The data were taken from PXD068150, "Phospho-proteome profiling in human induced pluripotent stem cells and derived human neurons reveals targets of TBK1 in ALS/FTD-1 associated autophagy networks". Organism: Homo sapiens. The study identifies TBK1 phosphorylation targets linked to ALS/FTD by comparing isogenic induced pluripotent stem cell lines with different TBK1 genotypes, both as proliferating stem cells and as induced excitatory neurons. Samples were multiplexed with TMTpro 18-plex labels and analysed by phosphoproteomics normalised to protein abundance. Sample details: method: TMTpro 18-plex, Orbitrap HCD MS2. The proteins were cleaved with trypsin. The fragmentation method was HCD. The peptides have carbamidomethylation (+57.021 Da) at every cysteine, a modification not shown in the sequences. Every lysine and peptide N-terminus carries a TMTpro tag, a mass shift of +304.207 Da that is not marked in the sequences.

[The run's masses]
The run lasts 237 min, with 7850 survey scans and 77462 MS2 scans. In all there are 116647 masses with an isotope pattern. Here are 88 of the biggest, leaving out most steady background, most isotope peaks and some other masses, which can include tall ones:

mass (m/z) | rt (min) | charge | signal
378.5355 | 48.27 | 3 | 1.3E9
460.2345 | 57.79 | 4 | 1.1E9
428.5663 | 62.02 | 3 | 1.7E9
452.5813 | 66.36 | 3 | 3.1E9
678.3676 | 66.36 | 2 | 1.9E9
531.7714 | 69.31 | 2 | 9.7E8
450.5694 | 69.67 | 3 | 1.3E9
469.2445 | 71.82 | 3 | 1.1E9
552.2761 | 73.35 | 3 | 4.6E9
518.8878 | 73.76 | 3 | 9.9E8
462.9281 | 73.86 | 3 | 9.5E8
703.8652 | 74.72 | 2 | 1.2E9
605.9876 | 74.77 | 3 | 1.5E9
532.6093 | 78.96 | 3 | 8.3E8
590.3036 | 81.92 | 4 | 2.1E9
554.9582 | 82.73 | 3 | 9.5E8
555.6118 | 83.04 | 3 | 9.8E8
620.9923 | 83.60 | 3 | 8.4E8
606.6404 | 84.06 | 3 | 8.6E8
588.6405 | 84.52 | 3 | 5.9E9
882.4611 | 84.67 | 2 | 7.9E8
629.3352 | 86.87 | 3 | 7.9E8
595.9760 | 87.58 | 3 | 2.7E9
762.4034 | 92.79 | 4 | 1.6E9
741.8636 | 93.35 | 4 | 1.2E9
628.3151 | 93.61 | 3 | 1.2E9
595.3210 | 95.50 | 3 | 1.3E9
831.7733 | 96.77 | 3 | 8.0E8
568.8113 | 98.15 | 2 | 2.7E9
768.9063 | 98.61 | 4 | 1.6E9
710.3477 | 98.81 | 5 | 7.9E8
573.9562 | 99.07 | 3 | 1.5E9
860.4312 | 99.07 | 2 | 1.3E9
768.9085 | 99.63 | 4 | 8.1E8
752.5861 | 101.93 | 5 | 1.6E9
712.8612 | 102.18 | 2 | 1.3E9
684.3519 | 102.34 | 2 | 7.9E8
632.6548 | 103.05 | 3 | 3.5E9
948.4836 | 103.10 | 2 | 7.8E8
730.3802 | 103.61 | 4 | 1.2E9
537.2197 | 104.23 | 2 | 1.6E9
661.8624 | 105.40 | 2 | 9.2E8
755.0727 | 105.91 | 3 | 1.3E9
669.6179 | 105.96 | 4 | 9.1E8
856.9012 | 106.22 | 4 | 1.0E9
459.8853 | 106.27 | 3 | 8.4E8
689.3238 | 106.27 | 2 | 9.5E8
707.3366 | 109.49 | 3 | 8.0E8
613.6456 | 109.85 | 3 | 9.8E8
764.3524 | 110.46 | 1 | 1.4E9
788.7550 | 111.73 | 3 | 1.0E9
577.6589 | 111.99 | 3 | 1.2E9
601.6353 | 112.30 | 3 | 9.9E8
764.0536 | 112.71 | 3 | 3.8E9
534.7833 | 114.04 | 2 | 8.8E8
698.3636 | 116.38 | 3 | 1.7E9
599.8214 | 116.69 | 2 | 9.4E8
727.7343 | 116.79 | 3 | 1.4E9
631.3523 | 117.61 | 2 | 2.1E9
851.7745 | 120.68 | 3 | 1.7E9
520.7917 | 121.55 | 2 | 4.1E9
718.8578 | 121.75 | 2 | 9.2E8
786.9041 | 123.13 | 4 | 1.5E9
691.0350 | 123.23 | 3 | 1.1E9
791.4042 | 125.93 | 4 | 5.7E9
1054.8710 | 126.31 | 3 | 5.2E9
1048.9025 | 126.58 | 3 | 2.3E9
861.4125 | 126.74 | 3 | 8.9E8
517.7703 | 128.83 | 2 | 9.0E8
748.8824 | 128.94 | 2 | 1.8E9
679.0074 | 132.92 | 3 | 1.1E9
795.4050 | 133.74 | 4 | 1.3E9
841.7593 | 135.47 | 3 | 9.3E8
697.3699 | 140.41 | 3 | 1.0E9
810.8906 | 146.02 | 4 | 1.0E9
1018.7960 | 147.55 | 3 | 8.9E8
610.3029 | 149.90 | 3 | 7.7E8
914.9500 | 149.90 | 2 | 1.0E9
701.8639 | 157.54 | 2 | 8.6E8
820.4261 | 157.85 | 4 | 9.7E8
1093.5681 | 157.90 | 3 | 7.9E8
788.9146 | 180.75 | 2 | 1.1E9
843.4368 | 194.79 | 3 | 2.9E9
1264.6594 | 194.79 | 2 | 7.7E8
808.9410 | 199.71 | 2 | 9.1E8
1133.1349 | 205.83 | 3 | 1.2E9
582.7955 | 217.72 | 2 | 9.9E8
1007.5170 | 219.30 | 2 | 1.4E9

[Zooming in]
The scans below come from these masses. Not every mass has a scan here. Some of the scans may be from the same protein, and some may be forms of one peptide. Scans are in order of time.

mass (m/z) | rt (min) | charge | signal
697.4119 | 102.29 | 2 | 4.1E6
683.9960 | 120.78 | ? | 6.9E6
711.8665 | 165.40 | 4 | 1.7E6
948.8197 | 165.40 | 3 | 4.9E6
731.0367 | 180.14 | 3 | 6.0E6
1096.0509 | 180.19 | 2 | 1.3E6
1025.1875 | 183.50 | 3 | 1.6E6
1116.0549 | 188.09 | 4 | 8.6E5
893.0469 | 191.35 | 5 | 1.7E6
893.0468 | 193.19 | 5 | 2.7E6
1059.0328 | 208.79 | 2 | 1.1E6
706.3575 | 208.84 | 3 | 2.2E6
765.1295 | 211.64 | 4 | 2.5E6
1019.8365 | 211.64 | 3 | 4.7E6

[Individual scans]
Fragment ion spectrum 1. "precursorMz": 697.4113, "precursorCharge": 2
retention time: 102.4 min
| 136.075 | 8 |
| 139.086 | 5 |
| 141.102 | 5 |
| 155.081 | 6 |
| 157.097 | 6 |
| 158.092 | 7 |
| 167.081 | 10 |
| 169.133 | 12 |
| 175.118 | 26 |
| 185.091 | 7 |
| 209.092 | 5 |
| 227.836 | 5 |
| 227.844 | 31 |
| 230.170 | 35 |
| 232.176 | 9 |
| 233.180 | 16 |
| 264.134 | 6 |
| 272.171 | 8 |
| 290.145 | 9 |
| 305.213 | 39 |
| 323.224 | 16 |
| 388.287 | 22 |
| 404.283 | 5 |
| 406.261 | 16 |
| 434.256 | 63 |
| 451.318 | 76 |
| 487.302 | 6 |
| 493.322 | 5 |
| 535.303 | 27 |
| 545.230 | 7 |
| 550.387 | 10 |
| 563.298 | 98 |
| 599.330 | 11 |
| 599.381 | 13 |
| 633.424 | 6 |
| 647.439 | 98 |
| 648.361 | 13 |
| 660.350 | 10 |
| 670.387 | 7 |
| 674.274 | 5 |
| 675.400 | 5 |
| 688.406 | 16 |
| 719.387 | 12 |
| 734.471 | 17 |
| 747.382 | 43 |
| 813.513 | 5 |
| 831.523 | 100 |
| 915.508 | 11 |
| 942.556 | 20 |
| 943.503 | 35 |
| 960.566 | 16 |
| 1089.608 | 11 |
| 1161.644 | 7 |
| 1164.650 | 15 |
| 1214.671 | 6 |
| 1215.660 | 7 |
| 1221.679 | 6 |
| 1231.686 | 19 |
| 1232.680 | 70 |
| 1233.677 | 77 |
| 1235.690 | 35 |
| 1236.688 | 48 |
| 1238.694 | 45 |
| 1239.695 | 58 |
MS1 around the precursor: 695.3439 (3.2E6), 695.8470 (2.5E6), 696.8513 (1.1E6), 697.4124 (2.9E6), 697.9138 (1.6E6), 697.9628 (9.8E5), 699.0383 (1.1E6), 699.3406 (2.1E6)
Candidate sequences:
- EEPSPVK 99%
Peak annotations: 831.523 = y5, 647.439 = y3, 563.298 = b2, 451.318 = y1, 434.256 = b1, 747.382 = b4, 305.213 = cleaved tag, 943.503 = b6, 535.303 = a2, 942.556 = y6-H2O, 734.471 = y4, 406.261 = a1, 960.566 = y6, 688.406 = precursor-H2O^2, 719.387 = a4, 915.508 = a6, 660.350 = b3, 167.081 = int PS-H2O, 550.387 = y2, 185.091 = int PS, 157.097 = int PS-CO, 813.513 = y5-H2O

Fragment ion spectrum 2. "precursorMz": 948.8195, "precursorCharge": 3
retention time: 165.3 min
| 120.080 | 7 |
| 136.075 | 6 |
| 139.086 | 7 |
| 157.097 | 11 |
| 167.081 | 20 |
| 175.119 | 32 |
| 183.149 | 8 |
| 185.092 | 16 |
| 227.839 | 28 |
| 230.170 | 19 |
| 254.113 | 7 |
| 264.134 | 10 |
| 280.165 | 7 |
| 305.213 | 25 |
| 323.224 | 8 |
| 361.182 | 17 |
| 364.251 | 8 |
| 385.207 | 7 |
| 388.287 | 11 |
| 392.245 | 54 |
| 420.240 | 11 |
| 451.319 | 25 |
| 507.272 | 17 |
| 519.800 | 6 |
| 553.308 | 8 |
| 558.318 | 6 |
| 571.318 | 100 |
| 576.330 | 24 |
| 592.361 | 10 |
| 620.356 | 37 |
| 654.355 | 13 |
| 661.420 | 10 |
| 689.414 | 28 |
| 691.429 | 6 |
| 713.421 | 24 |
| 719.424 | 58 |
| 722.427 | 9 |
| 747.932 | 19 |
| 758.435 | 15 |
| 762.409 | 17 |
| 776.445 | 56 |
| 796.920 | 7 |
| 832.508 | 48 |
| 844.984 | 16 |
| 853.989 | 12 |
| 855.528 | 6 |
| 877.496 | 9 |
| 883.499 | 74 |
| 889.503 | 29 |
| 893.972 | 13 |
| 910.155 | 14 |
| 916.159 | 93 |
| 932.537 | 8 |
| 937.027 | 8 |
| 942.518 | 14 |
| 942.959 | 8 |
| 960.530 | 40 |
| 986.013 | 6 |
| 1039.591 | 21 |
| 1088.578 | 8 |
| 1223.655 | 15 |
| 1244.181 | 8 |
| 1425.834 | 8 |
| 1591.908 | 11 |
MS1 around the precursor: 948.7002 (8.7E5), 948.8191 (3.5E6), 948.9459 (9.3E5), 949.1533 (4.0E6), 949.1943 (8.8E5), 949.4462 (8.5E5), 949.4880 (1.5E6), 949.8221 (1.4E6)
Candidate sequences:
- SPSLSPSPPS[Phospho]PLEKT[Phospho]PLGER 99%
Peak annotations: 571.318 = y5, 916.159 = precursor-H3PO4^3, 776.445 = b5, 392.245 = b1, 960.530 = b7, 175.119 = y1, 689.414 = b4, 305.213 = cleaved tag, 713.421 = y10-H3PO4^2, 576.330 = b3, 167.081 = int PS-H2O, 361.182 = y3, 762.409 = y10^2, 185.092 = int PS, 758.435 = b5-H2O, 1223.655 = b10-H3PO4, 942.518 = b7-H2O, 654.355 = y6-H3PO4, 893.972 = y13-H3PO4^2, 157.097 = int PS-CO, 661.420 = a4, 1088.578 = b15-H3PO4^2, 1425.834 = y10-H3PO4, 364.251 = a1, 942.959 = y13^2, 553.308 = y5-H2O, 932.537 = a7, 385.207 = int PSLS, 796.920 = y11-H3PO4^2, 558.318 = b3-H2O, 986.013 = y15-H3PO4^2

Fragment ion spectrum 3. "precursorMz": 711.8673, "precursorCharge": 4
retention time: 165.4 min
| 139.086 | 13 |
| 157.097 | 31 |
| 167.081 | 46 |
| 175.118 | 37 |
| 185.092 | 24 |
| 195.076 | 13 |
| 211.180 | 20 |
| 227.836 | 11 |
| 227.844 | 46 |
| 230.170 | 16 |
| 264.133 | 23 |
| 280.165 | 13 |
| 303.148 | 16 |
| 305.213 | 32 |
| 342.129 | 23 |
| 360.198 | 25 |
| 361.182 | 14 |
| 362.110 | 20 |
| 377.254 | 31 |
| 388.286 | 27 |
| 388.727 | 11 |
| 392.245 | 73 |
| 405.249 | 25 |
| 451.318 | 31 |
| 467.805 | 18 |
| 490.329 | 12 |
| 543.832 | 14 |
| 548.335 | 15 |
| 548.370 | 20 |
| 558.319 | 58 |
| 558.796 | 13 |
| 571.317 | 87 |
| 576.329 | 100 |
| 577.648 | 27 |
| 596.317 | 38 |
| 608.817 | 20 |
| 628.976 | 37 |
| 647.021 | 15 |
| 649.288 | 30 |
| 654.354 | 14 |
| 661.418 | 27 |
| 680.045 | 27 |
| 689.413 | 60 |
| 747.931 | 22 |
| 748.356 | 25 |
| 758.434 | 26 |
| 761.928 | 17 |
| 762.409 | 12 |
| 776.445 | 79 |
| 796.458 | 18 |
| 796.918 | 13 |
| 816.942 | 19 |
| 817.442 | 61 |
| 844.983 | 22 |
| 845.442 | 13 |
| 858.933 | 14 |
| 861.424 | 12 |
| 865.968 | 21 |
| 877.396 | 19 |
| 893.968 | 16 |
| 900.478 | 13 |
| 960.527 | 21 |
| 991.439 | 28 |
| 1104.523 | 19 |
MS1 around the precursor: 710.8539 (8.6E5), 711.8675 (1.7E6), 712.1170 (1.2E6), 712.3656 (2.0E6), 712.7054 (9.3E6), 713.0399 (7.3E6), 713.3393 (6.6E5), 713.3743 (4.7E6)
The same neutral mass as scan 2, at another charge and at about the same time. Recurring here: that scan's b3, b4, b5, b7, y1, y3, y5 and y10^2.
Candidate sequences:
- SPSLSPSPPS[Phospho]PLEKT[Phospho]PLGER 99%
Peak annotations: 576.329 = b3, 571.317 = y5, 776.445 = b5, 392.245 = b1, 689.413 = b4, 558.319 = b3-H2O, 628.976 = y13^3, 175.118 = y1, 305.213 = cleaved tag, 661.418 = a4, 758.434 = b5-H2O, 960.527 = b7, 362.110 = int PPS[Phospho], 893.968 = y13-H3PO4^2, 548.335 = a3, 543.832 = y7-H3PO4^2, 361.182 = y3, 654.354 = y6-H3PO4, 845.442 = y12-H3PO4^2, 796.918 = y11-H3PO4^2, 762.409 = y10^2

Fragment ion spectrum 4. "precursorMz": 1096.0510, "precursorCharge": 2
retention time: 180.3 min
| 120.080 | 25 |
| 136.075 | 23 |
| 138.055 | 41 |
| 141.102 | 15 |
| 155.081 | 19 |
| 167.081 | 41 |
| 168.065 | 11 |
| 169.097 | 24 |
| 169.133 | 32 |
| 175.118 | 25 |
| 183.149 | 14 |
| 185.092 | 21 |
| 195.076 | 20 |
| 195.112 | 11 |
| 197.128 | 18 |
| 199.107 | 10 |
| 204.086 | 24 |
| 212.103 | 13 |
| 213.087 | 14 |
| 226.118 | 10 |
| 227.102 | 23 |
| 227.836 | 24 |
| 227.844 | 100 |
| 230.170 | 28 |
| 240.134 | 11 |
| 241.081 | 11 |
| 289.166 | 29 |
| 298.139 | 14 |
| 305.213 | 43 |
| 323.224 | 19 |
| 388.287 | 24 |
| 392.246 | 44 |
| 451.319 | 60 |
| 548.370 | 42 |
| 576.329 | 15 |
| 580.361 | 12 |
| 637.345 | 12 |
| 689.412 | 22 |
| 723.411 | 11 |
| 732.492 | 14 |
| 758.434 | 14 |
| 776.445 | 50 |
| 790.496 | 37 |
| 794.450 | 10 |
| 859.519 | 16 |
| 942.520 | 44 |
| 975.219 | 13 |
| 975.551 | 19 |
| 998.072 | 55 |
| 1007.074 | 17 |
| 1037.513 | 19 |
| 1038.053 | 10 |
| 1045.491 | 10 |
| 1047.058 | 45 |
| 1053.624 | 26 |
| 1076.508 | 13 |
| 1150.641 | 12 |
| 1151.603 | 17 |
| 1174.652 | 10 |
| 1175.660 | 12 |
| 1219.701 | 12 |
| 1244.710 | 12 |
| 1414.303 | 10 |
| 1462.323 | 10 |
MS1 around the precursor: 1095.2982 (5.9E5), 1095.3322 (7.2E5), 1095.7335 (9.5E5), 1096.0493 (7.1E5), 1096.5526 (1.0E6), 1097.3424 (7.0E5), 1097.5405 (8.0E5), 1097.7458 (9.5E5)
Against scan 2, the neutral mass is about 653.35 Da lighter. Recurring here: that scan's b1, b3, b4 and b5.
Candidate sequences:
- SPSLSPS[Phospho]PPS[Phospho]PLEK 99%
Peak annotations: 451.319 = y1, 776.445 = b5, 1047.058 = precursor-H3PO4^2, 942.520 = b7-H3PO4, 392.246 = b1, 305.213 = cleaved tag, 790.496 = y4, 1053.624 = y7-H3PO4, 689.412 = b4, 1037.513 = y6-NH3, 1151.603 = y7, 859.519 = y5-H3PO4, 576.329 = b3, 758.434 = b5-H2O, 580.361 = y2

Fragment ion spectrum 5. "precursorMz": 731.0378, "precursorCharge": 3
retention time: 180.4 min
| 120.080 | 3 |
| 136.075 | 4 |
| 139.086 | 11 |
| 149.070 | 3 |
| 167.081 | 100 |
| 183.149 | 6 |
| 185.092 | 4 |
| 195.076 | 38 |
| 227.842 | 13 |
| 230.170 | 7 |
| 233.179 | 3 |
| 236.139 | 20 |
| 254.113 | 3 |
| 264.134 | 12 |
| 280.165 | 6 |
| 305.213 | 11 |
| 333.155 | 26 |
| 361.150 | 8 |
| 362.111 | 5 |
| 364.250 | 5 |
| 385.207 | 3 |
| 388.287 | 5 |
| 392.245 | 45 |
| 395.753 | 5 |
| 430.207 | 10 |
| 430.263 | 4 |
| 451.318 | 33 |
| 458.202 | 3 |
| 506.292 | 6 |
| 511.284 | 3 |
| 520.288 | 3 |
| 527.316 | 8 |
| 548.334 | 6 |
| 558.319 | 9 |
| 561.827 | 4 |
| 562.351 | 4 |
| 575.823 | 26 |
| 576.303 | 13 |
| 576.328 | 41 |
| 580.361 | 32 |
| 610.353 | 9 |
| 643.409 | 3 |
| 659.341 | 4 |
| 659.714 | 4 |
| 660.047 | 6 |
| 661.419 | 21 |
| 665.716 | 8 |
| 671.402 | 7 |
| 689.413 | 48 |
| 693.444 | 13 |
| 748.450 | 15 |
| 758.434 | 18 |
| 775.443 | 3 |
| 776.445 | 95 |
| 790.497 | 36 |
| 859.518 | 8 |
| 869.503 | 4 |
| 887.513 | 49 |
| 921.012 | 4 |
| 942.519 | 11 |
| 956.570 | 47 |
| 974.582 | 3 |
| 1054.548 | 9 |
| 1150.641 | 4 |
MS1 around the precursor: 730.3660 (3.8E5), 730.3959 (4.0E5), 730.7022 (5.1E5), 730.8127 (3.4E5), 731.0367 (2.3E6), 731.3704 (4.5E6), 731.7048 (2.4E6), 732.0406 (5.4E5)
Same neutral mass as scan 4, at another charge and at about the same time. Shared peaks include that scan's b1, b3, b4, b5, y1, y2 and y4.
Candidate sequences:
- SPSLSPS[Phospho]PPS[Phospho]PLEK 99%
Peak annotations: 167.081 = int PS-H2O, 776.445 = b5, 689.413 = b4, 956.570 = y6-H3PO4, 392.245 = b1, 576.328 = b3, 790.497 = y4, 451.318 = y1, 580.361 = y2, 661.419 = a4, 758.434 = b5-H2O, 748.450 = a5, 576.303 = y7^2, 693.444 = y3, 305.213 = cleaved tag, 942.519 = b7-H3PO4, 1054.548 = y6, 558.319 = b3-H2O, 859.518 = y5-H3PO4, 527.316 = y7-H3PO4^2, 671.402 = b4-H2O, 548.334 = a3, 395.753 = y4^2, 364.250 = a1, 362.111 = int PS[Phospho]P, 659.341 = y9-H3PO4^2, 562.351 = y2-H2O, 185.092 = int PS, 430.263 = y5-H3PO4^2, 385.207 = int PSLS

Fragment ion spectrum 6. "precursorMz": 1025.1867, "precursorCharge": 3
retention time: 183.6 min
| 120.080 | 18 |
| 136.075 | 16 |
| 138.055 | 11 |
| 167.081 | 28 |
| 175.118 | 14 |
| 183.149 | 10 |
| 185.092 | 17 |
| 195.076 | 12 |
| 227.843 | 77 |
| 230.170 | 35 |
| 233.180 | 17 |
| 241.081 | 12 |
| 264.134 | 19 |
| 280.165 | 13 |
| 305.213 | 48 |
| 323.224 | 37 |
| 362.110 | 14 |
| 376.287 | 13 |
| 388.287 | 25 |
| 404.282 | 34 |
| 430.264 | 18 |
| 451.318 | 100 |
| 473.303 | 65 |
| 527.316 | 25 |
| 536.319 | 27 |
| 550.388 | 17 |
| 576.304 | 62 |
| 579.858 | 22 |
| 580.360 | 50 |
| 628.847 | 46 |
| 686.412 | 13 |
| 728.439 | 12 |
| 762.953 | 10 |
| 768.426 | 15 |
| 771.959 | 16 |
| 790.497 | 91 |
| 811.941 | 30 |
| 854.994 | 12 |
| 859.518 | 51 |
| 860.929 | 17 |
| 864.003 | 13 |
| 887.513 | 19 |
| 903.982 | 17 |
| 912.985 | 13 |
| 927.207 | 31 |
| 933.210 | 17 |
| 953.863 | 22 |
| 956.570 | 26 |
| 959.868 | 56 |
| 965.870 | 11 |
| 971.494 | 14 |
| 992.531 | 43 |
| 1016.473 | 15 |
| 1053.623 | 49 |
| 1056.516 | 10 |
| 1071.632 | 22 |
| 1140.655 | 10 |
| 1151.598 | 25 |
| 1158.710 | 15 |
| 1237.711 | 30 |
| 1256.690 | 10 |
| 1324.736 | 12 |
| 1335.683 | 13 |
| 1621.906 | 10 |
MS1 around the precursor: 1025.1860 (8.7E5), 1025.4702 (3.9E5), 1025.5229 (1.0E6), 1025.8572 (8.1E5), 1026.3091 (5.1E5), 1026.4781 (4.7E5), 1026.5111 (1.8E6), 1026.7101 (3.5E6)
Against scan 5, this peptide measures about 882.45 Da heavier. Recurring here: scan 5's y1, y2, y4 and y7^2.
Candidate sequences:
- VS[Phospho]PSKS[Phospho]PSLSPSPPS[Phospho]PLEK 90%
- VS[Phospho]PS[Phospho]KSPSLSPSPPS[Phospho]PLEK 5%
The peaks do not settle the modification site.
Peak annotations for the leading candidate: 451.318 = y1, 790.497 = y4, 473.303 = b2-H3PO4, 576.304 = y7^2, 859.518 = y5-H3PO4, 580.360 = y2, 1053.623 = y7-H3PO4, 305.213 = cleaved tag, 628.847 = b6-H3PO4^2, 992.531 = precursor-H3PO4^3, 404.282 = b1, 1237.711 = y9-H3PO4, 167.081 = int PS-H2O, 956.570 = y6-H3PO4, 1151.598 = y7, 527.316 = y7-H3PO4^2, 430.264 = y5-H3PO4^2, 185.092 = int PS, 860.929 = b10-H2O^2, 362.110 = int PPS[Phospho], 376.287 = a1, 912.985 = b12-H3PO4^2, 1335.683 = y9, 1324.736 = y10-H3PO4, 1621.906 = y13-H3PO4, 1256.690 = b6-H3PO4, 1140.655 = y8-H3PO4

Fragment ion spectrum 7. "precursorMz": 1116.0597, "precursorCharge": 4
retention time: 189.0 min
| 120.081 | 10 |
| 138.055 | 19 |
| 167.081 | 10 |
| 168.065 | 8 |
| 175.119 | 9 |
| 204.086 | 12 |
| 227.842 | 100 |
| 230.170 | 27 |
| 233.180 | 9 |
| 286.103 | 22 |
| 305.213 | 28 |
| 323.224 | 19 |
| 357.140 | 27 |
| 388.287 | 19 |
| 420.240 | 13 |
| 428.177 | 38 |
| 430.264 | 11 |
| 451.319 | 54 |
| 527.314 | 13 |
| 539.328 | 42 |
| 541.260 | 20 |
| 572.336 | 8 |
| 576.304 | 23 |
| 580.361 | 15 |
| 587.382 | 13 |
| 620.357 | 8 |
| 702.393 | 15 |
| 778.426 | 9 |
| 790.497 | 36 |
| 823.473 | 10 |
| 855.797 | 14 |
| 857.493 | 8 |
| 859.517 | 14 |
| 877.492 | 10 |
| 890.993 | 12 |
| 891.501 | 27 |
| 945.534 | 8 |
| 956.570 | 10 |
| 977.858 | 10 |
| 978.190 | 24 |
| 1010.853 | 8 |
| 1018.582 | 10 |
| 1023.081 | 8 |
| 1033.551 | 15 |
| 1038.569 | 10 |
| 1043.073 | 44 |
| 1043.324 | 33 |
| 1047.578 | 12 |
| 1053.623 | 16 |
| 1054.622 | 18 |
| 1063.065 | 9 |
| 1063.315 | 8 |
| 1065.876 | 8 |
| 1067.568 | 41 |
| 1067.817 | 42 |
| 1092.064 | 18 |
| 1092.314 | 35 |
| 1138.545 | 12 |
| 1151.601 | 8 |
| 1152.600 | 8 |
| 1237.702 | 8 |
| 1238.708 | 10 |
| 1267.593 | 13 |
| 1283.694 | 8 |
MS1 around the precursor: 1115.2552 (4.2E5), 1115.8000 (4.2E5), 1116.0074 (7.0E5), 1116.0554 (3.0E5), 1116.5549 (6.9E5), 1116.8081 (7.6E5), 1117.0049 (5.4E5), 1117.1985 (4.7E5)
Candidate sequences:
- DSISAVSSEKVS[Phospho]PSKS[Phospho]PSLS[Phospho]PSPPS[Phospho]PLEK 30%
- DSISAVS[Phospho]SEKVS[Phospho]PSKS[Phospho]PSLSPSPPS[Phospho]PLEK 10%
- DSISAVSSEKVS[Phospho]PS[Phospho]KSPSLS[Phospho]PSPPS[Phospho]PLEK 10%
- DSISAVS[Phospho]SEKVSPS[Phospho]KS[Phospho]PSLSPSPPS[Phospho]PLEK 5%
- something else 45%
The peaks do not settle the modification site.
Peak annotations for the leading candidate: 451.319 = y1, 790.497 = y4, 305.213 = cleaved tag, 576.304 = y7^2, 1054.622 = y7-H3PO4 M+1, 1053.623 = y7-H3PO4, 580.361 = y2, 1033.551 = b8-H2O, 859.517 = y5-H3PO4, 420.240 = b1, 527.314 = y7-H3PO4^2, 890.993 = b12-H3PO4^2, 430.264 = y5-H3PO4^2, 877.492 = b6, 956.570 = y6-H3PO4, 1238.708 = y9-H3PO4 M+1, 778.426 = b5, 1237.702 = y9-H3PO4, 620.357 = b3, 1152.600 = y7 M+1, 1151.601 = y7

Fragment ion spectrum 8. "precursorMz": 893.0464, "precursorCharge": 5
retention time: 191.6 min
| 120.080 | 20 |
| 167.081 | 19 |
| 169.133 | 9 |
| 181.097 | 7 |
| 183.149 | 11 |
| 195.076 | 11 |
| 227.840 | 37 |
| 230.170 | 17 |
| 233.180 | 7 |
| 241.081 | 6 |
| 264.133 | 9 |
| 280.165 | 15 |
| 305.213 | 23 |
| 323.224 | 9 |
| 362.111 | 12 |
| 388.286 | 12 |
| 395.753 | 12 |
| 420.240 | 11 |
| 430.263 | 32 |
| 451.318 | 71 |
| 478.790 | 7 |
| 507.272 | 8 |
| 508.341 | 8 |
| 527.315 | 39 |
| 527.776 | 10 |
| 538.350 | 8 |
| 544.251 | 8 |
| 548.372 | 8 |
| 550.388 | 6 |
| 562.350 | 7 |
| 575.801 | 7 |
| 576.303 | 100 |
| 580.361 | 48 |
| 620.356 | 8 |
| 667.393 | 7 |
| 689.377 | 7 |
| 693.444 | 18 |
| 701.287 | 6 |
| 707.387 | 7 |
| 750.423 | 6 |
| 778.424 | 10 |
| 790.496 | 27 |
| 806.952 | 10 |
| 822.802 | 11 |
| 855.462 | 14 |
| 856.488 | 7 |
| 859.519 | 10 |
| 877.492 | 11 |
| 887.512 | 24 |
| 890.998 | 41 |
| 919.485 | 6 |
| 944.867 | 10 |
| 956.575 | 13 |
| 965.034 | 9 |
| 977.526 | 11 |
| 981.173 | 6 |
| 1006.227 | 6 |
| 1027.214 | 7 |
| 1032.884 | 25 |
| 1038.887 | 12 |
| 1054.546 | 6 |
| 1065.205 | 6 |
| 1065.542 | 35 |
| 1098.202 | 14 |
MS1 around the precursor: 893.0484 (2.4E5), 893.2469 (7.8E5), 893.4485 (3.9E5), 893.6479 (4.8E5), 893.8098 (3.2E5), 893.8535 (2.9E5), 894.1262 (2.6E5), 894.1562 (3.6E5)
Candidate sequences:
- DSISAVSSEKVS[Phospho]PSKS[Phospho]PSLS[Phospho]PSPPS[Phospho]PLEK 40%
- DSISAVSSEKVS[Phospho]PSKS[Phospho]PSLSPS[Phospho]PPS[Phospho]PLEK 25%
- DSISAVSSEKVS[Phospho]PSKS[Phospho]PS[Phospho]LSPSPPS[Phospho]PLEK 10%
- DSISAVSSEKVS[Phospho]PS[Phospho]KSPSLS[Phospho]PSPPS[Phospho]PLEK 5%
- something else 20%
The peaks do not settle the modification site.
Peak annotations for the leading candidate: 576.303 = y7^2, 451.318 = y1, 580.361 = y2, 890.998 = b12-H3PO4^2, 527.315 = y7-H3PO4^2, 430.263 = y5-H3PO4^2, 790.496 = y4, 305.213 = cleaved tag, 693.444 = y3, 956.575 = y6-H3PO4, 395.753 = y4^2, 362.111 = int PPS[Phospho], 420.240 = b1, 877.492 = b6, 778.424 = b5, 527.776 = y6^2, 806.952 = b10^2, 859.519 = y5-H3PO4, 507.272 = b2, 620.356 = b3, 562.350 = y2-H2O, 856.488 = b11^2, 707.387 = b4, 689.377 = b4-H2O, 478.790 = y6-H3PO4^2, 1054.546 = y6, 701.287 = int PPS[Phospho]PLE

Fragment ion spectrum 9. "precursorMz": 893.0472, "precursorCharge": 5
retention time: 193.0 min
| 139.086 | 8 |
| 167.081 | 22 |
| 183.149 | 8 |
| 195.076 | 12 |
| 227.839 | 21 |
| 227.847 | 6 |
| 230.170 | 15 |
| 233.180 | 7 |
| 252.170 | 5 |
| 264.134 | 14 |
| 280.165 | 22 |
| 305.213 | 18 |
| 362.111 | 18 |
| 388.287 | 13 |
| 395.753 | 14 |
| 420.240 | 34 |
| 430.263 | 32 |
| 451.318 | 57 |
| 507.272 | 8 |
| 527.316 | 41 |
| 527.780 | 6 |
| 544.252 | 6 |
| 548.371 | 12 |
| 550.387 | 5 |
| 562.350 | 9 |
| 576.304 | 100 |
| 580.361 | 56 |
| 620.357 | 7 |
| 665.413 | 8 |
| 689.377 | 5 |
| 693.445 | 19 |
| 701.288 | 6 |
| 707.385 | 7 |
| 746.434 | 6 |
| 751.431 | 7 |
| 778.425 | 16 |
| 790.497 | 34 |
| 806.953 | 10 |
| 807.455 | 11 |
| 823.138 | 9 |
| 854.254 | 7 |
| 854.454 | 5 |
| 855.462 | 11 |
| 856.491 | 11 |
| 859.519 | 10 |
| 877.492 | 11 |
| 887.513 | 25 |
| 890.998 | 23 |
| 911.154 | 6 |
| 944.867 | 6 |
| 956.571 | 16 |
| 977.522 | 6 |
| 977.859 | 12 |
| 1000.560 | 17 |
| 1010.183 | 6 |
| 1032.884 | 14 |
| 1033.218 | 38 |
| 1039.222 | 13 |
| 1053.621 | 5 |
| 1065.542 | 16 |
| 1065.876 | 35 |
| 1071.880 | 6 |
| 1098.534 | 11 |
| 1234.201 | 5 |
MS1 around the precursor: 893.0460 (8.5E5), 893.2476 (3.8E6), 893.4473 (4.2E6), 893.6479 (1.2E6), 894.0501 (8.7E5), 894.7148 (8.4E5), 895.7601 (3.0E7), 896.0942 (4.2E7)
Candidate sequences:
- DSISAVSSEKVS[Phospho]PSKS[Phospho]PSLS[Phospho]PSPPS[Phospho]PLEK 35%
- DSISAVSSEKVS[Phospho]PSKS[Phospho]PSLSPS[Phospho]PPS[Phospho]PLEK 30%
- DSISAVSSEKVS[Phospho]PS[Phospho]KSPSLS[Phospho]PSPPS[Phospho]PLEK 10%
- DSISAVSSEKVS[Phospho]PSKS[Phospho]PS[Phospho]LSPSPPS[Phospho]PLEK 5%
- something else 20%
The peaks do not settle the modification site.
Peak annotations for the leading candidate: 576.304 = y7^2, 451.318 = y1, 580.361 = y2, 527.316 = y7-H3PO4^2, 420.240 = b1, 790.497 = y4, 430.263 = y5-H3PO4^2, 890.998 = b12-H3PO4^2, 693.445 = y3, 305.213 = cleaved tag, 362.111 = int PPS[Phospho], 778.425 = b5, 956.571 = y6-H3PO4, 395.753 = y4^2, 807.455 = b10^2 M+1, 877.492 = b6, 856.491 = b11^2, 859.519 = y5-H3PO4, 806.953 = b10^2, 562.350 = y2-H2O, 507.272 = b2, 620.357 = b3, 707.385 = b4, 701.288 = int PPS[Phospho]PLE, 527.780 = y6^2, 689.377 = b4-H2O, 1053.621 = y7-H3PO4

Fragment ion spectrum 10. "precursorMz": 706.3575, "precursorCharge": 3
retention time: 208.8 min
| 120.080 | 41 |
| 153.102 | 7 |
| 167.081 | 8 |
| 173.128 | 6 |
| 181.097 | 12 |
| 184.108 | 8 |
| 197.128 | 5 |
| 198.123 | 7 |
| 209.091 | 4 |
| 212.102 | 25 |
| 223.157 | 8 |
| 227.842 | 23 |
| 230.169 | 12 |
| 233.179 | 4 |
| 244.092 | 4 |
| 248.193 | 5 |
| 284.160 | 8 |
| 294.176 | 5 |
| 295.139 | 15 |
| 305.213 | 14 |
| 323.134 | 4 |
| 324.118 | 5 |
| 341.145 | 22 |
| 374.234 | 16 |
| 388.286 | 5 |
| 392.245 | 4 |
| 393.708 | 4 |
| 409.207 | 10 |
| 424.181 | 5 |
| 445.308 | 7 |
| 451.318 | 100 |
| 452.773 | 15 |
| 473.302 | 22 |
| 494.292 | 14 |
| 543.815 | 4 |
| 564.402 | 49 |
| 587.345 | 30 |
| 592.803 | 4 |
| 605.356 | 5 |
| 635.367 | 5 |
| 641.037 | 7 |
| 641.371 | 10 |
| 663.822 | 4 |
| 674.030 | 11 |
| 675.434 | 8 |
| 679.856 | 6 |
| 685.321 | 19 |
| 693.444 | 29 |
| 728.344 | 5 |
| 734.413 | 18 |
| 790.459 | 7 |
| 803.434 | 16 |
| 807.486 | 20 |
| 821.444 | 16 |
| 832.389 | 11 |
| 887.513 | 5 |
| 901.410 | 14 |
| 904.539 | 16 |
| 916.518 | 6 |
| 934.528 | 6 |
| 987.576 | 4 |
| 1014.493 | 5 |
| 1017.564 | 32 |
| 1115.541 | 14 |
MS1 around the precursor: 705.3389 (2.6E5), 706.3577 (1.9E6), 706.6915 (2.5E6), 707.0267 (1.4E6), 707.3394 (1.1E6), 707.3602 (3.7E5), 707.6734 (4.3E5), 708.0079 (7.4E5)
Candidate sequences:
- S[Phospho]VNFSLT[Phospho]PNEIK 99%
Peak annotations: 451.318 = y1, 564.402 = y2, 120.080 = immonium F, 587.345 = b3-H3PO4, 693.444 = y3, 212.102 = int PN, 473.302 = b2-H3PO4, 341.145 = int PNE, 807.486 = y4, 685.321 = b3, 734.413 = b4-H3PO4, 904.539 = y5, 821.444 = b5-H3PO4, 452.773 = y5^2, 494.292 = y6-H3PO4^2, 1115.541 = b7-H3PO4, 901.410 = b5-H2O, 305.213 = cleaved tag, 832.389 = b4, 184.108 = int PN-CO, 675.434 = y3-H2O, 790.459 = y4-NH3, 934.528 = b6-H3PO4, 1014.493 = b6-H2O, 887.513 = y5-NH3, 987.576 = y6-H3PO4, 244.092 = int NE, 323.134 = int PNE-H2O

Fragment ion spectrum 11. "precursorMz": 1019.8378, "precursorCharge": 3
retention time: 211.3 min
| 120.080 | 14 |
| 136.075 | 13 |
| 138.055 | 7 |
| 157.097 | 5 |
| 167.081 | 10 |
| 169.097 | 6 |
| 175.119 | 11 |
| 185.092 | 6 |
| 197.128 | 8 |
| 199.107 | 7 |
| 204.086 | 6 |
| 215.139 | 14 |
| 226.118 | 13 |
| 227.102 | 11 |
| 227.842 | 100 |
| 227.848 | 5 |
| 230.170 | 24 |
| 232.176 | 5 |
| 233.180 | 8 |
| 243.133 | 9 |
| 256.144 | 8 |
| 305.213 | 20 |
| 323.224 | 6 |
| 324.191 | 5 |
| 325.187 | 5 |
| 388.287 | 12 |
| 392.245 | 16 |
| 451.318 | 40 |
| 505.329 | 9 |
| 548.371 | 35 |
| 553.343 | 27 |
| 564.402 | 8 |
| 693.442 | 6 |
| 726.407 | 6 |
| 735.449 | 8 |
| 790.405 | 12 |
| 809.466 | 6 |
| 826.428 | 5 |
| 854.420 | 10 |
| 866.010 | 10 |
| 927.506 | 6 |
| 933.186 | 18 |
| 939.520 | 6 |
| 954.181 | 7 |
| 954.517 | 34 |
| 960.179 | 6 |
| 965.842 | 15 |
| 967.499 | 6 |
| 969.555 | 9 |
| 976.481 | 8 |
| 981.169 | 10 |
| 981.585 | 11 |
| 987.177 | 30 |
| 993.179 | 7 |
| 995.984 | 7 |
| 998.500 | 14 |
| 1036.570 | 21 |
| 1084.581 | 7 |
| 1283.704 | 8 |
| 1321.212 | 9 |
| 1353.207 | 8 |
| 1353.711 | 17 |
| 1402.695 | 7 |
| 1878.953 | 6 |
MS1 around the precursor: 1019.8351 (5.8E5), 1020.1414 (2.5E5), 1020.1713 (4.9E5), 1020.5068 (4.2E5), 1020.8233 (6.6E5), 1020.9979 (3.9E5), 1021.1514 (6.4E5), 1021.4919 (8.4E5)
Candidate sequences:
- SLM[Oxidation]S[Phospho]S[Phospho]PEDLTKDFEELK 99%
Peak annotations: 451.318 = y1, 987.177 = precursor-H3PO4^3, 1036.570 = y12^2, 305.213 = cleaved tag, 392.245 = b1, 120.080 = immonium F, 998.500 = precursor-CH4SO^3, 866.010 = y9^2, 505.329 = b2, 969.555 = y5, 564.402 = y2, 995.984 = b12-H3PO4^2, 1084.581 = y6, 693.442 = y3, 809.466 = y8^2

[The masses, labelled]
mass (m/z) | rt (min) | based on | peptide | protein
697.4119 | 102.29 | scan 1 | EEPSPVK | MAP1B
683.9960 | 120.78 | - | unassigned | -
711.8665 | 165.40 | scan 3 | SPSLSPSPPS[Phospho]PLEKT[Phospho]PLGER | MAP1B
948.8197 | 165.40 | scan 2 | SPSLSPSPPS[Phospho]PLEKT[Phospho]PLGER | MAP1B
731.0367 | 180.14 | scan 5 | SPSLSPS[Phospho]PPS[Phospho]PLEK | MAP1B
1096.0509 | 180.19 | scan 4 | SPSLSPS[Phospho]PPS[Phospho]PLEK | MAP1B
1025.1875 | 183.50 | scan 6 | VS[Phospho]PSKS[Phospho]PSLSPSPPS[Phospho]PLEK (site uncertain) | MAP1B
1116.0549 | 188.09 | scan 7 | DSISAVSSEKVS[Phospho]PSKS[Phospho]PSLS[Phospho]PSPPS[Phospho]PLEK (only a guess) | MAP1B, if the peptide is right
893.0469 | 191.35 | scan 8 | DSISAVSSEKVS[Phospho]PSKS[Phospho]PSLS[Phospho]PSPPS[Phospho]PLEK (only a guess) | MAP1B, if the peptide is right
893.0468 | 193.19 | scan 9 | DSISAVSSEKVS[Phospho]PSKS[Phospho]PSLS[Phospho]PSPPS[Phospho]PLEK (only a guess) | MAP1B, if the peptide is right
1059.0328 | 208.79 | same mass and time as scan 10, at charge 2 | S[Phospho]VNFSLT[Phospho]PNEIK | MAP1B
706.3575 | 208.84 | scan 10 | S[Phospho]VNFSLT[Phospho]PNEIK | MAP1B
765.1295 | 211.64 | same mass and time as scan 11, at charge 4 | SLM[Oxidation]S[Phospho]S[Phospho]PEDLTKDFEELK | MAP1B
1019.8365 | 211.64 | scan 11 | SLM[Oxidation]S[Phospho]S[Phospho]PEDLTKDFEELK | MAP1B

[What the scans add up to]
- Scans 1, 2, 3, 4, 5, 6, 10 and 11: 6 peptides of Microtubule-associated protein 1B (MAP1B, P46821). These scans cover residues 611-617, 828-844 and 1251-1287 of its 2468 residues. Scans 7, 8 and 9 may belong here too.